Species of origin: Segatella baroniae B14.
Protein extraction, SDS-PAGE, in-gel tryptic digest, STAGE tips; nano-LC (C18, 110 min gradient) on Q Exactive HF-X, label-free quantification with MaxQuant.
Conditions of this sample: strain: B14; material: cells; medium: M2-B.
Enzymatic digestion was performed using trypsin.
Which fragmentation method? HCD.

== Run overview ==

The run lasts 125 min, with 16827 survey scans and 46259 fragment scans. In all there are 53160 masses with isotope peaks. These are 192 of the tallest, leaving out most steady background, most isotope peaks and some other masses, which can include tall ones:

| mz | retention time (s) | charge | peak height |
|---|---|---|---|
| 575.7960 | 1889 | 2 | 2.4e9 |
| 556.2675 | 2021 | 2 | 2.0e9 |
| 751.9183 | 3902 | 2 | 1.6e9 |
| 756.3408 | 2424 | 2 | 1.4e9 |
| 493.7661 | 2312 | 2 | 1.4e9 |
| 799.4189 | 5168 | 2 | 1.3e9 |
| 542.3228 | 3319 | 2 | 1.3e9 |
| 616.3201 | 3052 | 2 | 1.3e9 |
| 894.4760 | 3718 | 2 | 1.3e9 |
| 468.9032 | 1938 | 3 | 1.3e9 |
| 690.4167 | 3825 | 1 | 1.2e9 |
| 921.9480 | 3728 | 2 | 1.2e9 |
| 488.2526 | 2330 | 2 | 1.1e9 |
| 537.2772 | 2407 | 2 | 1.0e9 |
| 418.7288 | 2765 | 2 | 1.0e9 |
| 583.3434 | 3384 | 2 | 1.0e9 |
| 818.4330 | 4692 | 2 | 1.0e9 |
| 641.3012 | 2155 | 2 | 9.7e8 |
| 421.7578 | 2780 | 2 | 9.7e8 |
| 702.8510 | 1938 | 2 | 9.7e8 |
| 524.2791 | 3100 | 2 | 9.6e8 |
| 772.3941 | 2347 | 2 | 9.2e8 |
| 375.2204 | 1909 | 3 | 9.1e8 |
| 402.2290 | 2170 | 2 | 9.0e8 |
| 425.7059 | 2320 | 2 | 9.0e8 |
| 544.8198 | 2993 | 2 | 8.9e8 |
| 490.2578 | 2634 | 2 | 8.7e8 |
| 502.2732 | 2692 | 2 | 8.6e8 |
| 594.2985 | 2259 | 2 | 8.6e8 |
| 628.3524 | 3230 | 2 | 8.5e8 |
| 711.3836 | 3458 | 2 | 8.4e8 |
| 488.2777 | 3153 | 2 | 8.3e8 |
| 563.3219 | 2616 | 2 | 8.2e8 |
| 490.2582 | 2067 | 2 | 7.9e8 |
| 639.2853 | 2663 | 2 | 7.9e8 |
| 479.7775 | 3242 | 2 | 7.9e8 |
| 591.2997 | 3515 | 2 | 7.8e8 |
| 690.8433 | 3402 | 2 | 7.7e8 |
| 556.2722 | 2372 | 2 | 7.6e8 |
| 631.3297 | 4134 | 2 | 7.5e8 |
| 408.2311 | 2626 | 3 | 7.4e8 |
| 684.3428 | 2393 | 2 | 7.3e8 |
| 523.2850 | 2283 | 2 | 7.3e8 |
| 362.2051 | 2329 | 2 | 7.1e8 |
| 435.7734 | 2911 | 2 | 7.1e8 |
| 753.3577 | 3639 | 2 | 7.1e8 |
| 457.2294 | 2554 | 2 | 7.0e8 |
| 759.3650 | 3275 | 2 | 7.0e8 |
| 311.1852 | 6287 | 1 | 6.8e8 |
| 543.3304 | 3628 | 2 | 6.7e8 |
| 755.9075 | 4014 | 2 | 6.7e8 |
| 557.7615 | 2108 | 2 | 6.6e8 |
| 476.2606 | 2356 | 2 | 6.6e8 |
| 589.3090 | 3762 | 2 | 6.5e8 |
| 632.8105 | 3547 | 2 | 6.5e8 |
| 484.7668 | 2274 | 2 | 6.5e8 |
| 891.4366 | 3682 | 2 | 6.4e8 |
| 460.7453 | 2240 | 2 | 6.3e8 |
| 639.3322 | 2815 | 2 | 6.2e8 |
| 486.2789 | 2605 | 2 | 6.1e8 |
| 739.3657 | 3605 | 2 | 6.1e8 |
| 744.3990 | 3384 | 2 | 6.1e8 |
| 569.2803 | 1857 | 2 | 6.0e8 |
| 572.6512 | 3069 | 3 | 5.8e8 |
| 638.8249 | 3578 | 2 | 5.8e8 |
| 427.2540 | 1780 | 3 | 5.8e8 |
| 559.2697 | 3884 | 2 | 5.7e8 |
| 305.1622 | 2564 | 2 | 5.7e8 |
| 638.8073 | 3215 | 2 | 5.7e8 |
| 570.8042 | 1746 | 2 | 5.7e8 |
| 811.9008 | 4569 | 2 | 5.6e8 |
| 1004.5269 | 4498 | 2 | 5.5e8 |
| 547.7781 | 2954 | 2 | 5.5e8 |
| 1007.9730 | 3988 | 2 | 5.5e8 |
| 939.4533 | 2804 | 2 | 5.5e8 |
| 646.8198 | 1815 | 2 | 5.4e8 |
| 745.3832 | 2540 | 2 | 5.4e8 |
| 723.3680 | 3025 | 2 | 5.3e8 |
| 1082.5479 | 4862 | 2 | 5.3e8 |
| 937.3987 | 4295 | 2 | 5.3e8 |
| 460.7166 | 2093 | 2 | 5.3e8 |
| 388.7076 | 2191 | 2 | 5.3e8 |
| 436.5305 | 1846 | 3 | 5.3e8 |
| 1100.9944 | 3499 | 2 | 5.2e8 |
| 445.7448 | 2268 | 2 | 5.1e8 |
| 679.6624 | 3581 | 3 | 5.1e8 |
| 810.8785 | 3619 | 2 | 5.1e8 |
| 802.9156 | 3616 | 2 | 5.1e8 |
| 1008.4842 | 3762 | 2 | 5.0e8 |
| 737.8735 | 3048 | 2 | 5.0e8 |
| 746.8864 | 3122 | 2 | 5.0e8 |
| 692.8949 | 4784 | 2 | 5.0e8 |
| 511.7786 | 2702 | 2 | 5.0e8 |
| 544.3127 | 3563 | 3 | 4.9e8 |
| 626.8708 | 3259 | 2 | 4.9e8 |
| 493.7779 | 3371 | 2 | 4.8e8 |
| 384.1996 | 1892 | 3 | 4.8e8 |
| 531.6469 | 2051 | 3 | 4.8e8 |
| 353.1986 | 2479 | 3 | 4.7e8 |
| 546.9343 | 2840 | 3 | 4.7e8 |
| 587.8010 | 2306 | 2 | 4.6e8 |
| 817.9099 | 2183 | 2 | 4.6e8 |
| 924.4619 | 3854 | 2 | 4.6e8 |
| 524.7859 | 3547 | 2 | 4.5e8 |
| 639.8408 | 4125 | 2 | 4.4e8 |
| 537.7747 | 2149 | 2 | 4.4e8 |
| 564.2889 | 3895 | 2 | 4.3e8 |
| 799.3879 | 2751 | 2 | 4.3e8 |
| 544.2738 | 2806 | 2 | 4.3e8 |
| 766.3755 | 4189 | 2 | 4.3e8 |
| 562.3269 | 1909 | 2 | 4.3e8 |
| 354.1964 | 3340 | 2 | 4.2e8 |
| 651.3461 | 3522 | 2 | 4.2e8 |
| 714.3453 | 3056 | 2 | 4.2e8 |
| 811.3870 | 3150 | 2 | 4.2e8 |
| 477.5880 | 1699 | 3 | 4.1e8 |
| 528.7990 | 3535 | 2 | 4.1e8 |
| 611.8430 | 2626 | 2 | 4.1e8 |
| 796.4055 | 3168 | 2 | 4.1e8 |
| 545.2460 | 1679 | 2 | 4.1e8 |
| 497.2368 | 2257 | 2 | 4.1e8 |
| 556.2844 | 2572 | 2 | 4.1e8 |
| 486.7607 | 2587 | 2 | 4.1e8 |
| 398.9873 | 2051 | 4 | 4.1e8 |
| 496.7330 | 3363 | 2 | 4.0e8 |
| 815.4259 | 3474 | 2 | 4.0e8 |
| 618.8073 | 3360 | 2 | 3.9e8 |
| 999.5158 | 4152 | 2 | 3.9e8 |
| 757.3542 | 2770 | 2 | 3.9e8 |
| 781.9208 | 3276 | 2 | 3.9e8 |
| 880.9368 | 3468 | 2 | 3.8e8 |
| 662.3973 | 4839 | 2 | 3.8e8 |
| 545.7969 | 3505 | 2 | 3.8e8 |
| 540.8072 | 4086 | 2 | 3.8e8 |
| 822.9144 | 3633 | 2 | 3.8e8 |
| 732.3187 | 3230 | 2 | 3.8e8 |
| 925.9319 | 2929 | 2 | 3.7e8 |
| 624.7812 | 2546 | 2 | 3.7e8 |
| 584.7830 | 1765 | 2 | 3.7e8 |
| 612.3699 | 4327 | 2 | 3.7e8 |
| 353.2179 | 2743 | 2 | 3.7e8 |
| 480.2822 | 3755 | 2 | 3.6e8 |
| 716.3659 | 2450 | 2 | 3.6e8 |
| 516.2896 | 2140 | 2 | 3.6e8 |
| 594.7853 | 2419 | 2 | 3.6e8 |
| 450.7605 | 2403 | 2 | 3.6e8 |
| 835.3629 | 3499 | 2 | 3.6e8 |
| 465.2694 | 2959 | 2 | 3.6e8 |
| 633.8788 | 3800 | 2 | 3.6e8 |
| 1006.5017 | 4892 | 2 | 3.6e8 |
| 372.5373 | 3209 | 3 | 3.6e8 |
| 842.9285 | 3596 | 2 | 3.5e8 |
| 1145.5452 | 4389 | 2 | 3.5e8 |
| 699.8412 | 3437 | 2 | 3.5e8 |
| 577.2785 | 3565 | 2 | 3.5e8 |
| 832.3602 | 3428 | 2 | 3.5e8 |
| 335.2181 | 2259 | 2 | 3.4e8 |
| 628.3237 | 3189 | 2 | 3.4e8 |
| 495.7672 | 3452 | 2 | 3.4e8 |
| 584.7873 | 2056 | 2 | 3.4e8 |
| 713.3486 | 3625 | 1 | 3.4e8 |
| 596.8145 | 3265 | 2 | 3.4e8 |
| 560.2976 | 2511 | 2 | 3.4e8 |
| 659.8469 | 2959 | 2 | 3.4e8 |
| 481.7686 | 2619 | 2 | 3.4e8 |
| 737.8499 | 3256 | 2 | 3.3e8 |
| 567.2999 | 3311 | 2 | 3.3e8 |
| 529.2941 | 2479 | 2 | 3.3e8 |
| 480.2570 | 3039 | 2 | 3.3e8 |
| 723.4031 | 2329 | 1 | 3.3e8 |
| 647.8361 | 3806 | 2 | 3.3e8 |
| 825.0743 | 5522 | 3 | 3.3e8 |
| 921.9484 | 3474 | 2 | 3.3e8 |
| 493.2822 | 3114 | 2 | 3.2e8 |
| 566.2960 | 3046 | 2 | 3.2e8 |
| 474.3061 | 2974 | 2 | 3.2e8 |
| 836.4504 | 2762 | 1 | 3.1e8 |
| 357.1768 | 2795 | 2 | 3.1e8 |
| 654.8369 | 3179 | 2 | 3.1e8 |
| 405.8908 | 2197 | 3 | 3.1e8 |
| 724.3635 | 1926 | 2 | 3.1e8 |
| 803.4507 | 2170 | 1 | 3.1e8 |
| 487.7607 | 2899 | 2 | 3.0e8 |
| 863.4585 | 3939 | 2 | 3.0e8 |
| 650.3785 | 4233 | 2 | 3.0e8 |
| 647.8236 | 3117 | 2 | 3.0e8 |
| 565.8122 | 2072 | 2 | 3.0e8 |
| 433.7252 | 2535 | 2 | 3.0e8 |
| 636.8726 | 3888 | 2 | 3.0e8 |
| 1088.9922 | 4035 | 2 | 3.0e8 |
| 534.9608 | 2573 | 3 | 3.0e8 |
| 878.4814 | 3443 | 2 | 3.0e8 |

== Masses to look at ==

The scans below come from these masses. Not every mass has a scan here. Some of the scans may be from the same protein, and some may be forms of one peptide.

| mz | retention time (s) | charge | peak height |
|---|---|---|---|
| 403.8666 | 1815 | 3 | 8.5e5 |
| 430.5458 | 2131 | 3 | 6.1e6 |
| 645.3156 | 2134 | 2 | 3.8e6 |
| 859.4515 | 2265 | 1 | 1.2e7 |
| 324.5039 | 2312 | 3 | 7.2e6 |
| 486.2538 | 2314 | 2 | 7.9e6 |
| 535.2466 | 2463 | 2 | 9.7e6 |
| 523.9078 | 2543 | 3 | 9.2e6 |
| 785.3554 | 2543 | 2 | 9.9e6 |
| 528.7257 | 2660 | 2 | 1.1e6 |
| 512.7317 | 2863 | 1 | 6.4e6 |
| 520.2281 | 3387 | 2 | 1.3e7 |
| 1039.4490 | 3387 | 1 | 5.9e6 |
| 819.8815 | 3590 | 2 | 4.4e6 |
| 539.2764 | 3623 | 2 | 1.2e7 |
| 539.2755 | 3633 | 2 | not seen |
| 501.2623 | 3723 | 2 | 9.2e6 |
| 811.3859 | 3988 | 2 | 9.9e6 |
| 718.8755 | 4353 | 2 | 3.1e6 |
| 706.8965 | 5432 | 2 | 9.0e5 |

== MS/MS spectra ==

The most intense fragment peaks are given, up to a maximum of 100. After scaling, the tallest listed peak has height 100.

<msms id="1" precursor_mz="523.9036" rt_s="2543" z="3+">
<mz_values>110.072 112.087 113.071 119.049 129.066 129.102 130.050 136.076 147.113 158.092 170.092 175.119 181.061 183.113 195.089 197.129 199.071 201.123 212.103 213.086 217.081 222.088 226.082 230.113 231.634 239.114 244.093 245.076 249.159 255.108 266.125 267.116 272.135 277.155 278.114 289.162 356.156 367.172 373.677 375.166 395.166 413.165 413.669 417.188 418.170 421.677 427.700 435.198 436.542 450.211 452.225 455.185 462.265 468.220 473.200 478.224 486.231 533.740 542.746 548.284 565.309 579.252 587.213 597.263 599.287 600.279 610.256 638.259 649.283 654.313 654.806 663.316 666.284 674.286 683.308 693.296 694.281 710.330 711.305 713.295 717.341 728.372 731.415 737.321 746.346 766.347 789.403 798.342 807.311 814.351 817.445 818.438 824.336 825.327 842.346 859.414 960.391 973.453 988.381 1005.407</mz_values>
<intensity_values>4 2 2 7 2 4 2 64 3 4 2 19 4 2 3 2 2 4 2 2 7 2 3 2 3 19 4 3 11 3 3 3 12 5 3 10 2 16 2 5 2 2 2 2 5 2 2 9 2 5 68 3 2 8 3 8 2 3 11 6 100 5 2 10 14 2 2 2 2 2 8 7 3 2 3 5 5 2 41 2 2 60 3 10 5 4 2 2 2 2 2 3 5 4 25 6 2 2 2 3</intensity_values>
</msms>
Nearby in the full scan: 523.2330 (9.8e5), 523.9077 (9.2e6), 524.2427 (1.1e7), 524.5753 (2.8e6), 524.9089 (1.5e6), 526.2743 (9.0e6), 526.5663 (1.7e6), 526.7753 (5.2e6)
Possible peptides: {"THQTENMYLYNR": 0.90}
Assignments:
175.119	y1
289.162	y2
452.225	y3
565.309	y4
728.372	y5
859.414	y6
973.453	y7
239.114	b2
367.172	b3
468.220	b4
597.263	b5
711.305	b6
356.156	b6 2+
842.346	b7
421.677	b7 2+
1005.407	b8
158.092	y1-NH3
272.135	y2-NH3
435.198	y3-NH3
548.284	y4-NH3
542.746	y8-H2O 2+
450.211	b4-H2O
579.252	b5-H2O
693.296	b6-H2O
694.281	b6-NH3
824.336	b7-H2O
825.327	b7-NH3
413.165	b7-NH3 2+
988.381	b8-NH3
683.308	a6
814.351	a7
212.103	internal QT-H2O
226.082	internal EN-H2O
230.113	internal QT
244.093	internal EN
249.159	internal YL-CO
266.125	internal HQ
277.155	internal YL
278.114	internal YN
473.200	internal QTEN
110.072	H immonium
112.087	R-NH3 immonium
136.076	Y immonium

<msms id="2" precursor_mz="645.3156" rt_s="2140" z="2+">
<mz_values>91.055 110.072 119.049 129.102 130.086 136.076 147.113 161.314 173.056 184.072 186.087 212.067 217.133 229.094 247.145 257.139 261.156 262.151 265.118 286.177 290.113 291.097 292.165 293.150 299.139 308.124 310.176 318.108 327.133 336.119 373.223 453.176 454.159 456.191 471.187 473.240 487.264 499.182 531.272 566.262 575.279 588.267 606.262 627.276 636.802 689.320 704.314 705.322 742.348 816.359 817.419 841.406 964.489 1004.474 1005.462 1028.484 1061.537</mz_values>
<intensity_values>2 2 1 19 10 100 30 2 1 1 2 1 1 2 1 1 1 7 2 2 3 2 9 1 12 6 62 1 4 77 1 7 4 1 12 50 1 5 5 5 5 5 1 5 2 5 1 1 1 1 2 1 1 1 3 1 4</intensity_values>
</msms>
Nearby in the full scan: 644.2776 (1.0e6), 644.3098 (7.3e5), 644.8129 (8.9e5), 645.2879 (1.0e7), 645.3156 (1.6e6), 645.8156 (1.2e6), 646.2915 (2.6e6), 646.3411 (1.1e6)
Possible peptides: {"NNPFKNPTDSR": 0.90}
Assignments:
262.151	y2
575.279	y5
689.320	y6
817.419	y7
964.489	y8
1061.537	y9
531.272	y9 2+
229.094	b2
1028.484	b9
212.067	b2-NH3
456.191	b4-NH3
636.802	parent-NH3 2+

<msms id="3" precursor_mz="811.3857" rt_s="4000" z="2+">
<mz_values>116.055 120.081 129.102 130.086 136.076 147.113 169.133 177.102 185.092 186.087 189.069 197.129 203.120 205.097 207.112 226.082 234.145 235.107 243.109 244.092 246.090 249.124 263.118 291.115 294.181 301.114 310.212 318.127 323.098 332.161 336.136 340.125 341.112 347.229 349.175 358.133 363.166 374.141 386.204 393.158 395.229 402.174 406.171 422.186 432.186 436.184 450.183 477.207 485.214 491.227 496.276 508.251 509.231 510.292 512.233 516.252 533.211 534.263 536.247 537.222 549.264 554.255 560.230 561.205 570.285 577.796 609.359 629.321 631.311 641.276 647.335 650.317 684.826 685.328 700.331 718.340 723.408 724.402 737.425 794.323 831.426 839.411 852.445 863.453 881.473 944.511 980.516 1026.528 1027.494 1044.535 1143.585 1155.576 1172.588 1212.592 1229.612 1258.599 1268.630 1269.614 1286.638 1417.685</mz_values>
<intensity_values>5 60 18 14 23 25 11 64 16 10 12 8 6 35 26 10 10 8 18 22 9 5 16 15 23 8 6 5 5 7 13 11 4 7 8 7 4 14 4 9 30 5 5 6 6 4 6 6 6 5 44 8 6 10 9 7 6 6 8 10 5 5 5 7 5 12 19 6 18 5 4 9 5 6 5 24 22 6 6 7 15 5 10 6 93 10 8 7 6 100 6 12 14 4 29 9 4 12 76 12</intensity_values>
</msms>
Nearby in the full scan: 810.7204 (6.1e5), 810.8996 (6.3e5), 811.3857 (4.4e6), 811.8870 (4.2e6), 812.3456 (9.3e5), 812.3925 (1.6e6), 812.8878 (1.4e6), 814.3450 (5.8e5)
Possible peptides: {"GFMGGQYASNLTTFK": 0.99}
Assignments:
147.113	y1
294.181	y2
395.229	y3
496.276	y4
609.359	y5
723.408	y6
881.473	y8
1044.535	y9
1172.588	y10
1229.612	y11
1286.638	y12
1417.685	y13
205.097	b2
336.136	b3
393.158	b4
450.183	b5
129.102	y1-H2O
130.086	y1-NH3
863.453	y8-H2O
1026.528	y9-H2O
1155.576	y10-NH3
577.796	y10-H2O 2+
1212.592	y11-NH3
1268.630	y12-H2O
1269.614	y12-NH3
700.331	y13-H2O 2+
318.127	b3-H2O
560.230	b6-H2O
794.323	b8-H2O
177.102	a2
422.186	a5
186.087	internal GQ
189.069	internal MG
207.112	internal YA-CO
235.107	internal YA
243.109	internal GGQ
246.090	internal MGG
249.124	internal TF
363.166	internal QYA
386.204	internal ASNL
406.171	internal GGQY
436.184	internal YASN
120.081	F immonium
136.076	Y immonium

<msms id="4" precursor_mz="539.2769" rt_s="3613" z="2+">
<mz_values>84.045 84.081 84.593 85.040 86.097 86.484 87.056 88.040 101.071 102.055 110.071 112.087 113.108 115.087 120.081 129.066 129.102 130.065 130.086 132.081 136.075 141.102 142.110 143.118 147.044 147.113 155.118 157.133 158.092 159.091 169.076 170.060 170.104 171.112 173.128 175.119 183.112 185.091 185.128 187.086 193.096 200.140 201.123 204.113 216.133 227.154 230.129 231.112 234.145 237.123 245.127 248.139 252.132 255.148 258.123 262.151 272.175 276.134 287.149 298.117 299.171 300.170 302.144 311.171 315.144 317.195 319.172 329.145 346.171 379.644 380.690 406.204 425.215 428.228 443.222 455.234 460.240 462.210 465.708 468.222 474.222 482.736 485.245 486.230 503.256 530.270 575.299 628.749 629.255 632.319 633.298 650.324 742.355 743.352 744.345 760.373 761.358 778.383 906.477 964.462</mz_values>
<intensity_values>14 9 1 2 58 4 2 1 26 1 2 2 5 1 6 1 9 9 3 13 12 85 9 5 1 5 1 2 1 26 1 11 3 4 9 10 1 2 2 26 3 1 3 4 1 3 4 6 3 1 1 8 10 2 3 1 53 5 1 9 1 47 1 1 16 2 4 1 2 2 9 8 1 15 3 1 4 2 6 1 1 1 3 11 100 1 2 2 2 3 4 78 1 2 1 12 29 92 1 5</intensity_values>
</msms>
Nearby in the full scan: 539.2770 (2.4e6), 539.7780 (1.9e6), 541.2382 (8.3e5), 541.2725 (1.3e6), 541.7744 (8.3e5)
Possible peptides: {"LWQFPSGSR": 0.99}
Assignments:
175.119	y1
262.151	y2
319.172	y3
406.204	y4
503.256	y5
252.132	y5 2+
650.324	y6
778.383	y7
964.462	y8
482.736	y8 2+
300.170	b2
428.228	b3
575.299	b4
158.092	y1-NH3
245.127	y2-NH3
302.144	y3-NH3
485.245	y5-H2O
486.230	y5-NH3
632.319	y6-H2O
633.298	y6-NH3
760.373	y7-H2O
761.358	y7-NH3
380.690	y7-H2O 2+
474.222	y8-NH3 2+
742.355	b6-NH3
272.175	a2
530.270	parent-H2O 2+
185.091	internal PS
248.139	internal QF-CO
276.134	internal QF
287.149	internal WQ-CO
315.144	internal WQ
329.145	internal PSGS
462.210	internal WQF
84.045	Q-NH3 immonium
86.097	L/I immonium
101.071	Q immonium
112.087	R-NH3 immonium
120.081	F immonium
159.091	W immonium

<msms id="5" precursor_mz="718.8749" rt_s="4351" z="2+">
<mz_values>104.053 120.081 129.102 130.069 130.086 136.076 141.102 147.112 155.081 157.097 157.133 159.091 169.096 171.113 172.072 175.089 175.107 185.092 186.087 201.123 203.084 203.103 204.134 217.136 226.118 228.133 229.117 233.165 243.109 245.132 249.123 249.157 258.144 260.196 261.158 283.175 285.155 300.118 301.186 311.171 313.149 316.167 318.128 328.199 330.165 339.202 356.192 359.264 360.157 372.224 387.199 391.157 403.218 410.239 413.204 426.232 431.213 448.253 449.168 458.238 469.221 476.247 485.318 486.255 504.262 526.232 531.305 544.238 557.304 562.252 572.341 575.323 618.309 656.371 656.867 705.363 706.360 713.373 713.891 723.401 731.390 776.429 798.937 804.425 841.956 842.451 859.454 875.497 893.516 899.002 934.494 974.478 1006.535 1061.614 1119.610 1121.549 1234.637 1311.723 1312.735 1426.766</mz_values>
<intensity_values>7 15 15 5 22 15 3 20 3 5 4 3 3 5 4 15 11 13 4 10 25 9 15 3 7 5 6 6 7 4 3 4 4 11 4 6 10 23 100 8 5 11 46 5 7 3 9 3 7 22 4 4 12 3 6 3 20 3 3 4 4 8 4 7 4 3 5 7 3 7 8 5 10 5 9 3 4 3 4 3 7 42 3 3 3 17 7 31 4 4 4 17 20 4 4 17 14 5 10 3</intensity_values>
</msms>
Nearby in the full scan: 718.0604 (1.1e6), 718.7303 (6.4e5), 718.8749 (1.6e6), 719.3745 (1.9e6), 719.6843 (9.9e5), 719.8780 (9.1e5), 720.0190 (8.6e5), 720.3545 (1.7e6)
Possible peptides: {"TTDLMVGFSLAPGK": 0.99}
Assignments:
147.112	y1
204.134	y2
301.186	y3
372.224	y4
572.341	y6
776.429	y8
875.497	y9
1006.535	y10
1119.610	y11
1234.637	y12
203.103	b2
318.128	b3
431.213	b4
562.252	b5
129.102	y1-H2O
130.086	y1-NH3
283.175	y3-H2O
185.092	b2-H2O
300.118	b3-H2O
413.204	b4-H2O
544.238	b5-H2O
175.107	a2
403.218	a4
141.102	internal AP-CO
155.081	internal PG
157.097	internal VG
169.096	internal AP
201.123	internal SL
217.136	internal LM-CO
226.118	internal APG
229.117	internal DL
245.132	internal LM
330.165	internal TDL
339.202	internal LAPG
360.157	internal DLM
104.053	M immonium
120.081	F immonium
Probably co-isolated: MALFDQINEDIK/2 at m/z 718.86, with b2 203.084, y2 260.196, b3 316.167, y4 504.262, y5 618.309, y6 731.390, y7 859.454, y8 974.478, y9 1121.549

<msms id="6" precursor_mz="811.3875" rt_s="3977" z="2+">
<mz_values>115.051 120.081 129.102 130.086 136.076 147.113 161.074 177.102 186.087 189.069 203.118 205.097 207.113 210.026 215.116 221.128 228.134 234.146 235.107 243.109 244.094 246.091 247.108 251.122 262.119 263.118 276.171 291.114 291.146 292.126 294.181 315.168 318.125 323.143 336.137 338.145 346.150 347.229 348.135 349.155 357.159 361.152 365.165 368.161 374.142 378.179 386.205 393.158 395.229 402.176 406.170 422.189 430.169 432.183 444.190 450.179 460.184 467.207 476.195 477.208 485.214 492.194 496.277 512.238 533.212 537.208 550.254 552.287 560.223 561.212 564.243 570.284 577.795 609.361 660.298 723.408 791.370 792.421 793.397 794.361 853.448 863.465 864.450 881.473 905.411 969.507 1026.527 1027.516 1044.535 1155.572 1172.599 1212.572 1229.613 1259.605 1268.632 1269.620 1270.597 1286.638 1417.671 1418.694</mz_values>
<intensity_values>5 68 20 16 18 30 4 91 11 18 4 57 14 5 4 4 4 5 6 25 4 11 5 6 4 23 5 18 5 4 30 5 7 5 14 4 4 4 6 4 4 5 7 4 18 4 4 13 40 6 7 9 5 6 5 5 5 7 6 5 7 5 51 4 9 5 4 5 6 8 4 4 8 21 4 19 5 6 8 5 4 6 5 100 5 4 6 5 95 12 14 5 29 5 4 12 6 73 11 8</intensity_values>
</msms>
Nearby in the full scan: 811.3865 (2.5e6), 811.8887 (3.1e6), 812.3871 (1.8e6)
Same precursor as scan 3 and at about the same time. The peaks in common include that scan's y5, y6, y8, y9, y10, y11, y12 and y13.
Possible peptides: {"GFMGGQYASNLTTFK": 0.99}
Assignments:
147.113	y1
294.181	y2
395.229	y3
496.277	y4
609.361	y5
723.408	y6
881.473	y8
1044.535	y9
1172.599	y10
1229.613	y11
1286.638	y12
1417.671	y13
205.097	b2
336.137	b3
393.158	b4
450.179	b5
129.102	y1-H2O
130.086	y1-NH3
276.171	y2-H2O
792.421	y7-H2O
863.465	y8-H2O
864.450	y8-NH3
1026.527	y9-H2O
1027.516	y9-NH3
1155.572	y10-NH3
577.795	y10-H2O 2+
1268.632	y12-H2O
1269.620	y12-NH3
318.125	b3-H2O
560.223	b6-H2O
561.212	b6-NH3
177.102	a2
365.165	a4
422.189	a5
115.051	internal GG
161.074	internal MG-CO
186.087	internal GQ
189.069	internal MG
207.113	internal YA-CO
228.134	internal NL
235.107	internal YA
243.109	internal GGQ
246.091	internal MGG
315.168	internal SNL
386.205	internal ASNL
406.170	internal GGQY
120.081	F immonium
136.076	Y immonium

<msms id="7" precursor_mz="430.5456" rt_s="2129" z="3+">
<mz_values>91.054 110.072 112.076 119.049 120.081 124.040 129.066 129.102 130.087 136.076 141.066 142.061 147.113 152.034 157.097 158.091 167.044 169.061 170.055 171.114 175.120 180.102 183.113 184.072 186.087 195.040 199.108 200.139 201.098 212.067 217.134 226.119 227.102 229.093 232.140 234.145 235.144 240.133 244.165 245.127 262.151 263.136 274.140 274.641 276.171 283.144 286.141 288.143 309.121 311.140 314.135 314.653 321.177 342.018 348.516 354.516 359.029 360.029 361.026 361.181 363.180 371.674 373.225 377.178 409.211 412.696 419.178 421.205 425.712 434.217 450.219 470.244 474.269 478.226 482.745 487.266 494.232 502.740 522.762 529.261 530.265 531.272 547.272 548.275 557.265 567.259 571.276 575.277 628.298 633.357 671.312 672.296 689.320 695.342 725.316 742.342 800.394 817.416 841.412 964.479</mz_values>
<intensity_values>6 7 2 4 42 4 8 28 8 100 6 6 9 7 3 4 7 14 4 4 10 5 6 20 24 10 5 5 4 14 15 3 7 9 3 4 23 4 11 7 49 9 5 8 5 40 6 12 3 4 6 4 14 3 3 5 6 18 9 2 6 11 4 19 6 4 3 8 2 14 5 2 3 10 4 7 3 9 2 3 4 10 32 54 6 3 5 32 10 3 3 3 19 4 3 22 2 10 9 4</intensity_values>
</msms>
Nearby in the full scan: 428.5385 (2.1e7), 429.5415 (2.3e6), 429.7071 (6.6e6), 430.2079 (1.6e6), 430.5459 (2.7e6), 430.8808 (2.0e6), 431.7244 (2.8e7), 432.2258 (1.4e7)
Same neutral mass as scan 2, at another charge and at about the same time. The peaks in common include scan 2's b2, y2, y5, y6, y7, y8 and y9 2+.
Possible peptides: {"NNPFKNPTDSR": 0.99}
Assignments:
175.120	y1
262.151	y2
377.178	y3
478.226	y4
575.277	y5
288.143	y5 2+
689.320	y6
817.416	y7
409.211	y7 2+
964.479	y8
482.745	y8 2+
531.272	y9 2+
354.516	y9 3+
229.093	b2
158.091	y1-NH3
245.127	y2-NH3
557.265	y5-H2O
671.312	y6-H2O
672.296	y6-NH3
800.394	y7-NH3
522.762	y9-NH3 2+
212.067	b2-NH3
309.121	b3-NH3
201.098	a2
314.135	internal PTD
373.225	internal PFK
487.266	internal NPFK
120.081	F immonium
Probably co-isolated: GQVYVNGHAMGR/3 at m/z 430.21, with b2 186.087, y2 232.140, y3 363.180, y4 434.217, y5 571.276, y6 628.298, y7 742.342, y8 841.412

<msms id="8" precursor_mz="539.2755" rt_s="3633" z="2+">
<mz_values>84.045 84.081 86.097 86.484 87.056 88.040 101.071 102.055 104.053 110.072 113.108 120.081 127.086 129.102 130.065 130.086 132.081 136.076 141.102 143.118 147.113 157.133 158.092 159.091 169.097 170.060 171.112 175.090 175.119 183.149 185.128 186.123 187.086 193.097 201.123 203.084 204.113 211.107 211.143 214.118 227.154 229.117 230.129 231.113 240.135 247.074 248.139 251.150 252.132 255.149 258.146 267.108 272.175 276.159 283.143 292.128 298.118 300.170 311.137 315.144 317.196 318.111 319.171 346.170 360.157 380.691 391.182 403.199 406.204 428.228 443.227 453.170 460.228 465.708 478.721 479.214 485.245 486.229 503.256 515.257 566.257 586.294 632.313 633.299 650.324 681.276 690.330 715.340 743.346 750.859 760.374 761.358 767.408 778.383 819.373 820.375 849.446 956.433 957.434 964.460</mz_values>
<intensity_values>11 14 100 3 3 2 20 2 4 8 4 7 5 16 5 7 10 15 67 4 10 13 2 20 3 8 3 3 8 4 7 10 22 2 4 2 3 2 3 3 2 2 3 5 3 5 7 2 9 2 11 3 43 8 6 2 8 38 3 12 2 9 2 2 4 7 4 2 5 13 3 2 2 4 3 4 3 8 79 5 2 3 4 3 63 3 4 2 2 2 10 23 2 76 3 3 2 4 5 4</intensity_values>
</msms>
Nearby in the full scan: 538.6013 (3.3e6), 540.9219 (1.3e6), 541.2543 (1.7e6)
Same precursor as scan 4 and at about the same time. The peaks in common include that scan's y1, y3, y4, y5, y5 2+, y6, y7 and y8.
Possible peptides: {"LWQFPSGSR": 0.99}
Assignments:
175.119	y1
319.171	y3
406.204	y4
503.256	y5
252.132	y5 2+
650.324	y6
778.383	y7
964.460	y8
300.170	b2
428.228	b3
158.092	y1-NH3
485.245	y5-H2O
486.229	y5-NH3
632.313	y6-H2O
633.299	y6-NH3
760.374	y7-H2O
761.358	y7-NH3
380.691	y7-H2O 2+
272.175	a2
315.144	internal WQ
84.045	Q-NH3 immonium
86.097	L/I immonium
101.071	Q immonium
120.081	F immonium
159.091	W immonium
Probably co-isolated: IAMDLLHEGEIDEK/3 at m/z 538.27, with y1 147.113, b2 185.128, y3 391.182, y6 690.330, y7 819.373, y8 956.433

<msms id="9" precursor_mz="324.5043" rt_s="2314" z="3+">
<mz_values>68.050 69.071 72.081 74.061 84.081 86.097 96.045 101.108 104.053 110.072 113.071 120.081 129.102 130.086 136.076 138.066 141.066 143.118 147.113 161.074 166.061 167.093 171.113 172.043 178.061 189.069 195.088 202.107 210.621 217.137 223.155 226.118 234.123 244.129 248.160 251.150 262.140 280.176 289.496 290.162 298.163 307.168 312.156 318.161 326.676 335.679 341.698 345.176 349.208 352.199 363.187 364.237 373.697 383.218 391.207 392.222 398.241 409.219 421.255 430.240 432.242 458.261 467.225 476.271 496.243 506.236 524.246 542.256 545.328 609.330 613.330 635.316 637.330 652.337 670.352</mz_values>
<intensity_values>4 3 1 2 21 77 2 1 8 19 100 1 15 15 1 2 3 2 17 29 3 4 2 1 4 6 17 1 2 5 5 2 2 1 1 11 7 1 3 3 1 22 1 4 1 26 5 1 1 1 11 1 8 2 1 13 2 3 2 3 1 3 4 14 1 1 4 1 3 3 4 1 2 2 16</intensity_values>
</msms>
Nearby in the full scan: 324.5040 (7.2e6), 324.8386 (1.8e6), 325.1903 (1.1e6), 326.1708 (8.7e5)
Possible peptides: {"GMIGHLTDK": 0.99}
Assignments:
147.113	y1
74.061	y1 2+
262.140	y2
363.187	y3
476.271	y4
613.330	y5
307.168	y5 2+
670.352	y6
335.679	y6 2+
392.222	y7 2+
189.069	b2
129.102	y1-H2O
130.086	y1-NH3
244.129	y2-H2O
345.176	y3-H2O
458.261	y4-H2O
298.163	y5-H2O 2+
652.337	y6-H2O
326.676	y6-H2O 2+
383.218	y7-H2O 2+
161.074	a2
143.118	internal IG-CO
167.093	internal GH-CO
171.113	internal IG
195.088	internal GH
223.155	internal HL-CO
251.150	internal HL
352.199	internal HLT
409.219	internal GHLT
421.255	internal IGHL
467.225	internal HLTD
84.081	K-NH3 immonium
86.097	L/I immonium
101.108	K immonium
104.053	M immonium
110.072	H immonium

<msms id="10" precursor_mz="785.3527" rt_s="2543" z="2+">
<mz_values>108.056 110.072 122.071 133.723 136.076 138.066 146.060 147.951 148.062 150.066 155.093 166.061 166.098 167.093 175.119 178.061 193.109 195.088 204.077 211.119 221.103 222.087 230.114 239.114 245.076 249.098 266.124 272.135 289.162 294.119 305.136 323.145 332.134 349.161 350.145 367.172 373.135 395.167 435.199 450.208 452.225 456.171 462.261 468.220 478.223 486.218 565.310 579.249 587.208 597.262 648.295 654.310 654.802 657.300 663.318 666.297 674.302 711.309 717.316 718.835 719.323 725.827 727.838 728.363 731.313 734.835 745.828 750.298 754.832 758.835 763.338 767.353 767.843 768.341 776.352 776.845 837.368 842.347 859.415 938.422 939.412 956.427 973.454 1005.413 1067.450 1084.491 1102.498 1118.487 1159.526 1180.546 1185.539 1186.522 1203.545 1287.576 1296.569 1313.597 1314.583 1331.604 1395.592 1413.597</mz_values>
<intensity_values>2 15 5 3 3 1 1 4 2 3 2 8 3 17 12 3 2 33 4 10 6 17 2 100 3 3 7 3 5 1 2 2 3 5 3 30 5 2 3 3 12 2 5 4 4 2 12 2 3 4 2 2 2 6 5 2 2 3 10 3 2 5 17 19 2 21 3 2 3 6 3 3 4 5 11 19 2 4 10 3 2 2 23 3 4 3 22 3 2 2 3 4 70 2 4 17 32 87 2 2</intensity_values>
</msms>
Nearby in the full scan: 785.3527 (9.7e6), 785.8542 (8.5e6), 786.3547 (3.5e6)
Same neutral mass as scan 1, in a different charge state and at about the same time. Recurring here: scan 1's b7, b8, y1, y2, y3, y4, y6 and y7.
Possible peptides: {"THQTENMYLYNR": 0.90}
Assignments:
175.119	y1
289.162	y2
452.225	y3
565.310	y4
859.415	y6
973.454	y7
1102.498	y8
1203.545	y9
1331.604	y10
734.835	y11 2+
239.114	b2
367.172	b3
468.220	b4
597.262	b5
711.309	b6
842.347	b7
1005.413	b8
1118.487	b9
1395.592	b11
272.135	y2-NH3
435.199	y3-NH3
956.427	y7-NH3
1084.491	y8-H2O
1185.539	y9-H2O
1186.522	y9-NH3
1313.597	y10-H2O
1314.583	y10-NH3
657.300	y10-H2O 2+
725.827	y11-H2O 2+
221.103	b2-H2O
349.161	b3-H2O
350.145	b3-NH3
450.208	b4-H2O
579.249	b5-H2O
211.119	a2
776.352	parent-H2O 2+
776.845	parent-NH3 2+
230.114	internal QT
266.124	internal HQ
110.072	H immonium
136.076	Y immonium

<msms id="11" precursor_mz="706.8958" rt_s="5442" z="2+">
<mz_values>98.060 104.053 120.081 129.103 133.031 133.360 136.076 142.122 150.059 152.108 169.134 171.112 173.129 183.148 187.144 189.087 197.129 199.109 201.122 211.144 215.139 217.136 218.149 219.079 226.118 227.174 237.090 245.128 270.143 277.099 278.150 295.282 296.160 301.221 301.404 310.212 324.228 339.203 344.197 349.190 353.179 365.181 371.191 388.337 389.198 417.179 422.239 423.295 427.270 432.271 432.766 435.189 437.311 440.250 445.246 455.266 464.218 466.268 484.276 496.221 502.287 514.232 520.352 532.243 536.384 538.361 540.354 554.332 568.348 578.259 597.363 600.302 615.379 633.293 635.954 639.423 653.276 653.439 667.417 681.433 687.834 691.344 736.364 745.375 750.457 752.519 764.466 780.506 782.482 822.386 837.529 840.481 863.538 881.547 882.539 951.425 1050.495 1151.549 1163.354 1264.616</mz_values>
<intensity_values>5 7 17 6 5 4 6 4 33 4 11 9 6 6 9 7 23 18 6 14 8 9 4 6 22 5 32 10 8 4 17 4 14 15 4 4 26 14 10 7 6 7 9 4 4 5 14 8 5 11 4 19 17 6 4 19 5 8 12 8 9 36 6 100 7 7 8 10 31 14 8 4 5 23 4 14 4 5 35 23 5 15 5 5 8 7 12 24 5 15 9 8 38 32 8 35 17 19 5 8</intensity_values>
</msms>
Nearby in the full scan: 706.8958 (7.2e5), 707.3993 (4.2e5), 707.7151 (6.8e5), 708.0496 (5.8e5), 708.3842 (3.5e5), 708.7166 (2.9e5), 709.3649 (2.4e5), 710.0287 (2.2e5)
Possible peptides: {"VPFPLLITPPTSM": 0.99}
Assignments:
150.059	y1
237.090	y2
435.189	y4
532.243	y5
633.293	y6
197.129	b2
344.197	b3
554.332	b5
667.417	b6
780.506	b7
881.547	b8
219.079	y2-H2O
417.179	y4-H2O
514.232	y5-H2O
863.538	b8-H2O
169.134	a2
639.423	a6
278.150	internal TPP-H2O
296.160	internal TPP
324.228	internal PLL
437.311	internal PLLI
455.266	internal PFPL
538.361	internal PLLIT
568.348	internal PFPLL
681.433	internal PFPLLI
104.053	M immonium
120.081	F immonium

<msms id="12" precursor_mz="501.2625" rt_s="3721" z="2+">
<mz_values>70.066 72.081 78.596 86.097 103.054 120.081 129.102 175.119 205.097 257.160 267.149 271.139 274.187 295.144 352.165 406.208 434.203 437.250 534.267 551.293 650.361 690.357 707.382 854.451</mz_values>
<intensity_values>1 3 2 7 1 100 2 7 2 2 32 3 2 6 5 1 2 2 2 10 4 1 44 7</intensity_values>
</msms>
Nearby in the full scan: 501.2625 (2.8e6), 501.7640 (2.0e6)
Possible peptides: {"FFGVNYVR": 0.99}
Assignments:
175.119	y1
274.187	y2
437.250	y3
551.293	y4
650.361	y5
707.382	y6
854.451	y7
295.144	b2
352.165	b3
257.160	y2-NH3
534.267	y4-NH3
690.357	y6-NH3
267.149	a2
205.097	internal FG
271.139	internal GVN
434.203	internal GVNY
72.081	V immonium
120.081	F immonium

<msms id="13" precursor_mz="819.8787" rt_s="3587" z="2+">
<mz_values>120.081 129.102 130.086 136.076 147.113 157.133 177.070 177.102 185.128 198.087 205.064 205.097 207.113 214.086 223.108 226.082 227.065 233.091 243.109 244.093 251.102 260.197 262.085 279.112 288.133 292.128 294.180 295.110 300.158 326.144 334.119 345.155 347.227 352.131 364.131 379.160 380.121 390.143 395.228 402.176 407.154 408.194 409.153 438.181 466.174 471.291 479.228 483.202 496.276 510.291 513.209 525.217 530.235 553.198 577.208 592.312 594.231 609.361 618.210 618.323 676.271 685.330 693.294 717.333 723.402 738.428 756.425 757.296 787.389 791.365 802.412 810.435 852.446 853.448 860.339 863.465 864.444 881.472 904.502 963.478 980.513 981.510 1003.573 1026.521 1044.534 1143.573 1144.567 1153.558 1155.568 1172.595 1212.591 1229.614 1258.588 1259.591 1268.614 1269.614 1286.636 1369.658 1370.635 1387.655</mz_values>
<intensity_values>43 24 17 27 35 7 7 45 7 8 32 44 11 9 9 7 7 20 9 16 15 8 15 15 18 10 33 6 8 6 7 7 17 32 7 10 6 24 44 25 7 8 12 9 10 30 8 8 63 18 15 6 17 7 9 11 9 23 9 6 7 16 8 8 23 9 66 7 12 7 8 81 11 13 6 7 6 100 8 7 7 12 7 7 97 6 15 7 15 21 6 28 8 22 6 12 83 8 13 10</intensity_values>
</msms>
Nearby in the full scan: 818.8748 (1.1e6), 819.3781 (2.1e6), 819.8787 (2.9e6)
Possible peptides: {"GFM[Oxidation]GGQYASNLTTFK picked at isotope +1": 0.90}
Assignments:
147.113	y1
294.180	y2
395.228	y3
496.276	y4
609.361	y5
723.402	y6
810.435	y7
881.472	y8
1044.534	y9
1172.595	y10
1229.614	y11
1286.636	y12
717.333	y13 2+
205.097	b2
352.131	b3
409.153	b4
466.174	b5
594.231	b6
757.296	b7
129.102	y1-H2O
130.086	y1-NH3
863.465	y8-H2O
864.444	y8-NH3
1026.521	y9-H2O
1155.568	y10-NH3
1212.591	y11-NH3
1268.614	y12-H2O
1269.614	y12-NH3
288.133	b3-CH4SO
334.119	b3-H2O
345.155	b4-CH4SO
402.176	b5-CH4SO
530.235	b6-CH4SO
577.208	b6-NH3
693.294	b7-CH4SO
177.102	a2
438.181	a5
787.389	parent-CH4SO 2+
177.070	internal M[Oxidation]G-CO
205.064	internal M[Oxidation]G
243.109	internal GGQ
262.085	internal M[Oxidation]GG
292.128	internal QY
295.110	internal FM[Oxidation]
390.143	internal M[Oxidation]GGQ
120.081	F immonium
136.076	Y immonium

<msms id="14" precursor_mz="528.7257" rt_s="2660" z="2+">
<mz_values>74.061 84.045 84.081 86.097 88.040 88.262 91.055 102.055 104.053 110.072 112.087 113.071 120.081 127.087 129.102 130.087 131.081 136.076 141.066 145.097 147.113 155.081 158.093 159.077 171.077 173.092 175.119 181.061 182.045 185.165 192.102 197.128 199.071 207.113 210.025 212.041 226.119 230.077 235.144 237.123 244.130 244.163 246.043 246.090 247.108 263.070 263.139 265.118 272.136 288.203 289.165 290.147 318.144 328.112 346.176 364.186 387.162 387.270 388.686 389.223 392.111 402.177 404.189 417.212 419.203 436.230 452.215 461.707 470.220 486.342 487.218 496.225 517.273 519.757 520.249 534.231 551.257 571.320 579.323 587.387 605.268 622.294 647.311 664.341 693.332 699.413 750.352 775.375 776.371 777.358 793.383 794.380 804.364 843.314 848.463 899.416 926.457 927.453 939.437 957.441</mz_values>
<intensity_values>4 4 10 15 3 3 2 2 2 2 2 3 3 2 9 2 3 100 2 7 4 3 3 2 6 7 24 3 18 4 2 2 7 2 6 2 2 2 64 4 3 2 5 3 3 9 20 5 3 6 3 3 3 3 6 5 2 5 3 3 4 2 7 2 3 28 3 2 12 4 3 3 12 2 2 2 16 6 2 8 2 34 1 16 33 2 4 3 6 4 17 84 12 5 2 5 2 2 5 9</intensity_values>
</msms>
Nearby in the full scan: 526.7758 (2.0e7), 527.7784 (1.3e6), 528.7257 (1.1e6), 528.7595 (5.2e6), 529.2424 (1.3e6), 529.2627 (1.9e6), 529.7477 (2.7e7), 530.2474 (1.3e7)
Possible peptides: {"DM[Oxidation]EFLNDR picked at isotope +1": 0.99}
Assignments:
175.119	y1
290.147	y2
404.189	y3
517.273	y4
664.341	y5
793.383	y6
263.070	b2
392.111	b3
158.093	y1-NH3
272.136	y2-H2O
387.162	y3-NH3
647.311	y5-NH3
775.375	y6-H2O
388.686	y6-NH3 2+
461.707	y7-H2O 2+
199.071	b2-CH4SO
328.112	b3-CH4SO
88.040	a1
496.225	parent-CH4SO 2+
84.045	E-H2O immonium
86.097	L/I immonium
102.055	E immonium
104.053	M immonium
112.087	R-NH3 immonium
120.081	F immonium
776.371	y6-H2O 13C
794.380	y6 13C

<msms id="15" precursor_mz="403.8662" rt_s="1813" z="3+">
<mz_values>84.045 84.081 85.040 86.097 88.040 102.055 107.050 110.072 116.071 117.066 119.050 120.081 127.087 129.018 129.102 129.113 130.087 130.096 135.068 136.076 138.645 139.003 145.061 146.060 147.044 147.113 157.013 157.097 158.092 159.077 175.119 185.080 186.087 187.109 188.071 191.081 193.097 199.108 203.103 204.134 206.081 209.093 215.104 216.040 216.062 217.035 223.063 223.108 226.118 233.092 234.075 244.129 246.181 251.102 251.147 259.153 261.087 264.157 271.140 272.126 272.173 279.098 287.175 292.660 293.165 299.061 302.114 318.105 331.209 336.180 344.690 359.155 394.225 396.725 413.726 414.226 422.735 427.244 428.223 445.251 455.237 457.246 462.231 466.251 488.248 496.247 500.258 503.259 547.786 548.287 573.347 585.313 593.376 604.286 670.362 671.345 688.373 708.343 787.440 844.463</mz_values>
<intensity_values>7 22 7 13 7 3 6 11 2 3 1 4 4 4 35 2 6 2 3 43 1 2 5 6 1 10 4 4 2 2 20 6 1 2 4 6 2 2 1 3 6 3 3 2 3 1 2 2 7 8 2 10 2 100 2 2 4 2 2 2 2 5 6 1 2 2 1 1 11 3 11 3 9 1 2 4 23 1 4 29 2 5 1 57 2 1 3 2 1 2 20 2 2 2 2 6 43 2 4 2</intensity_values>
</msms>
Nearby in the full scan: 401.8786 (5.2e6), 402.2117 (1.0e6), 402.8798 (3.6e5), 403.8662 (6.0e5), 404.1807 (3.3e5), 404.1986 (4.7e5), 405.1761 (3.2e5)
Possible peptides: {"DYSGVDKNGVR": 0.99}
Assignments:
175.119	y1
331.209	y3
445.251	y4
573.347	y5
287.175	y5 2+
688.373	y6
344.690	y6 2+
787.440	y7
394.225	y7 2+
844.463	y8
422.735	y8 2+
466.251	y9 2+
547.786	y10 2+
279.098	b2
158.092	y1-NH3
427.244	y4-H2O
428.223	y4-NH3
670.362	y6-H2O
671.345	y6-NH3
336.180	y6-NH3 2+
413.726	y8-H2O 2+
414.226	y8-NH3 2+
457.246	y9-H2O 2+
261.087	b2-H2O
88.040	a1
251.102	a2
117.066	internal SG-CO
129.102	internal GV-CO
145.061	internal SG
157.097	internal GV
187.109	internal VD-CO
215.104	internal VD
244.129	internal DK
271.140	internal NGV
272.126	internal GVD
359.155	internal SGVD
84.081	K-NH3 immonium
129.113	R immonium
136.076	Y immonium
548.287	y10 2+ 13C

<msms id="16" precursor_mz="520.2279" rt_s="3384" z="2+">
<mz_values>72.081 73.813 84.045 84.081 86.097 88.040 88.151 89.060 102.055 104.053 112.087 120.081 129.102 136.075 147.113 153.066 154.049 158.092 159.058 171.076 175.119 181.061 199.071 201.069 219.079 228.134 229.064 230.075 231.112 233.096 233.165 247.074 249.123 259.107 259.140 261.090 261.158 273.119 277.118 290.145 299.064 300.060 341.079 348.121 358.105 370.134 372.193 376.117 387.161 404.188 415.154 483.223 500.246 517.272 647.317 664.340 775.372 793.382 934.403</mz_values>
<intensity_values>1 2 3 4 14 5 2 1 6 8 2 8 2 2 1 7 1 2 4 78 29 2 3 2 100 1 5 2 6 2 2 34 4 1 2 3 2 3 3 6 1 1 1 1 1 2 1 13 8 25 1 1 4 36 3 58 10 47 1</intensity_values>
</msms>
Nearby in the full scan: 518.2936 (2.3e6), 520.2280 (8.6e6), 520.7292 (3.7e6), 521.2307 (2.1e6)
Possible peptides: {"DMEFLNDR": 0.99}
Assignments:
175.119	y1
290.145	y2
404.188	y3
517.272	y4
259.140	y4 2+
664.340	y5
793.382	y6
247.074	b2
376.117	b3
158.092	y1-NH3
273.119	y2-NH3
387.161	y3-NH3
500.246	y4-NH3
647.317	y5-NH3
775.372	y6-H2O
229.064	b2-H2O
358.105	b3-H2O
88.040	a1
219.079	a2
348.121	a3
228.134	internal LN
230.075	internal ND
233.096	internal ME-CO
233.165	internal FL-CO
249.123	internal EF-CO
259.107	internal EF-H2O
261.090	internal ME
261.158	internal FL
277.118	internal EF
84.045	E-H2O immonium
86.097	L/I immonium
102.055	E immonium
104.053	M immonium
112.087	R-NH3 immonium
120.081	F immonium

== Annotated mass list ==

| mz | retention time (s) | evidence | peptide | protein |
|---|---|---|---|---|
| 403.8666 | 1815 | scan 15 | DYSGVDKNGVR | Uncharacterized protein (D8DV93) |
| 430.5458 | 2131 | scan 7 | NNPFKNPTDSR | Uncharacterized protein (D8DV93) |
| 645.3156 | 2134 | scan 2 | NNPFKNPTDSR | Uncharacterized protein (D8DV93) |
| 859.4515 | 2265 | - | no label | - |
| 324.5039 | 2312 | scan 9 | GMIGHLTDK | Uncharacterized protein (D8DV93) |
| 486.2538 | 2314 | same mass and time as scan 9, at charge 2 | GMIGHLTDK | Uncharacterized protein (D8DV93) |
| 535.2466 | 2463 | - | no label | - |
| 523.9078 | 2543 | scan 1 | THQTENMYLYNR | Uncharacterized protein (D8DV93) |
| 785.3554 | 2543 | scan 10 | THQTENMYLYNR | Uncharacterized protein (D8DV93) |
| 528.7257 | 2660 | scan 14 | DM[Oxidation]EFLNDR picked at isotope +1 | Uncharacterized protein (D8DV93) |
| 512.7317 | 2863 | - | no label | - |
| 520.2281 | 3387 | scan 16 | DMEFLNDR | Uncharacterized protein (D8DV93) |
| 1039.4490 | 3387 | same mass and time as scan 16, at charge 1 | DMEFLNDR | Uncharacterized protein (D8DV93) |
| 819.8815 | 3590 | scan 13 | GFM[Oxidation]GGQYASNLTTFK picked at isotope +1 | Uncharacterized protein (D8DV93) |
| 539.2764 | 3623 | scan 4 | LWQFPSGSR | Uncharacterized protein (D8DV93) |
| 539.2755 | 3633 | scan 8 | LWQFPSGSR | Uncharacterized protein (D8DV93) |
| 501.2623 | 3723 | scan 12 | FFGVNYVR | Uncharacterized protein (D8DV93) |
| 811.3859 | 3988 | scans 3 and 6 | GFMGGQYASNLTTFK | Uncharacterized protein (D8DV93) |
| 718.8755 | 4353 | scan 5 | TTDLMVGFSLAPGK | Uncharacterized protein (D8DV93) |
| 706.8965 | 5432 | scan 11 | VPFPLLITPPTSM | Uncharacterized protein (D8DV93) |

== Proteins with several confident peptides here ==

- Scans 1, 2, 3, 4, 5, 6, 7, 8, 9, 10, 11, 12, 13, 14, 15 and 16: 10 peptides of Uncharacterized protein (PBR_1709, D8DV93, Segatella baroniae). These scans cover residues 554-565, 611-624, 653-667, 693-705, 721-728, 762-790, 810-817 and 823-833 of its 840 residues.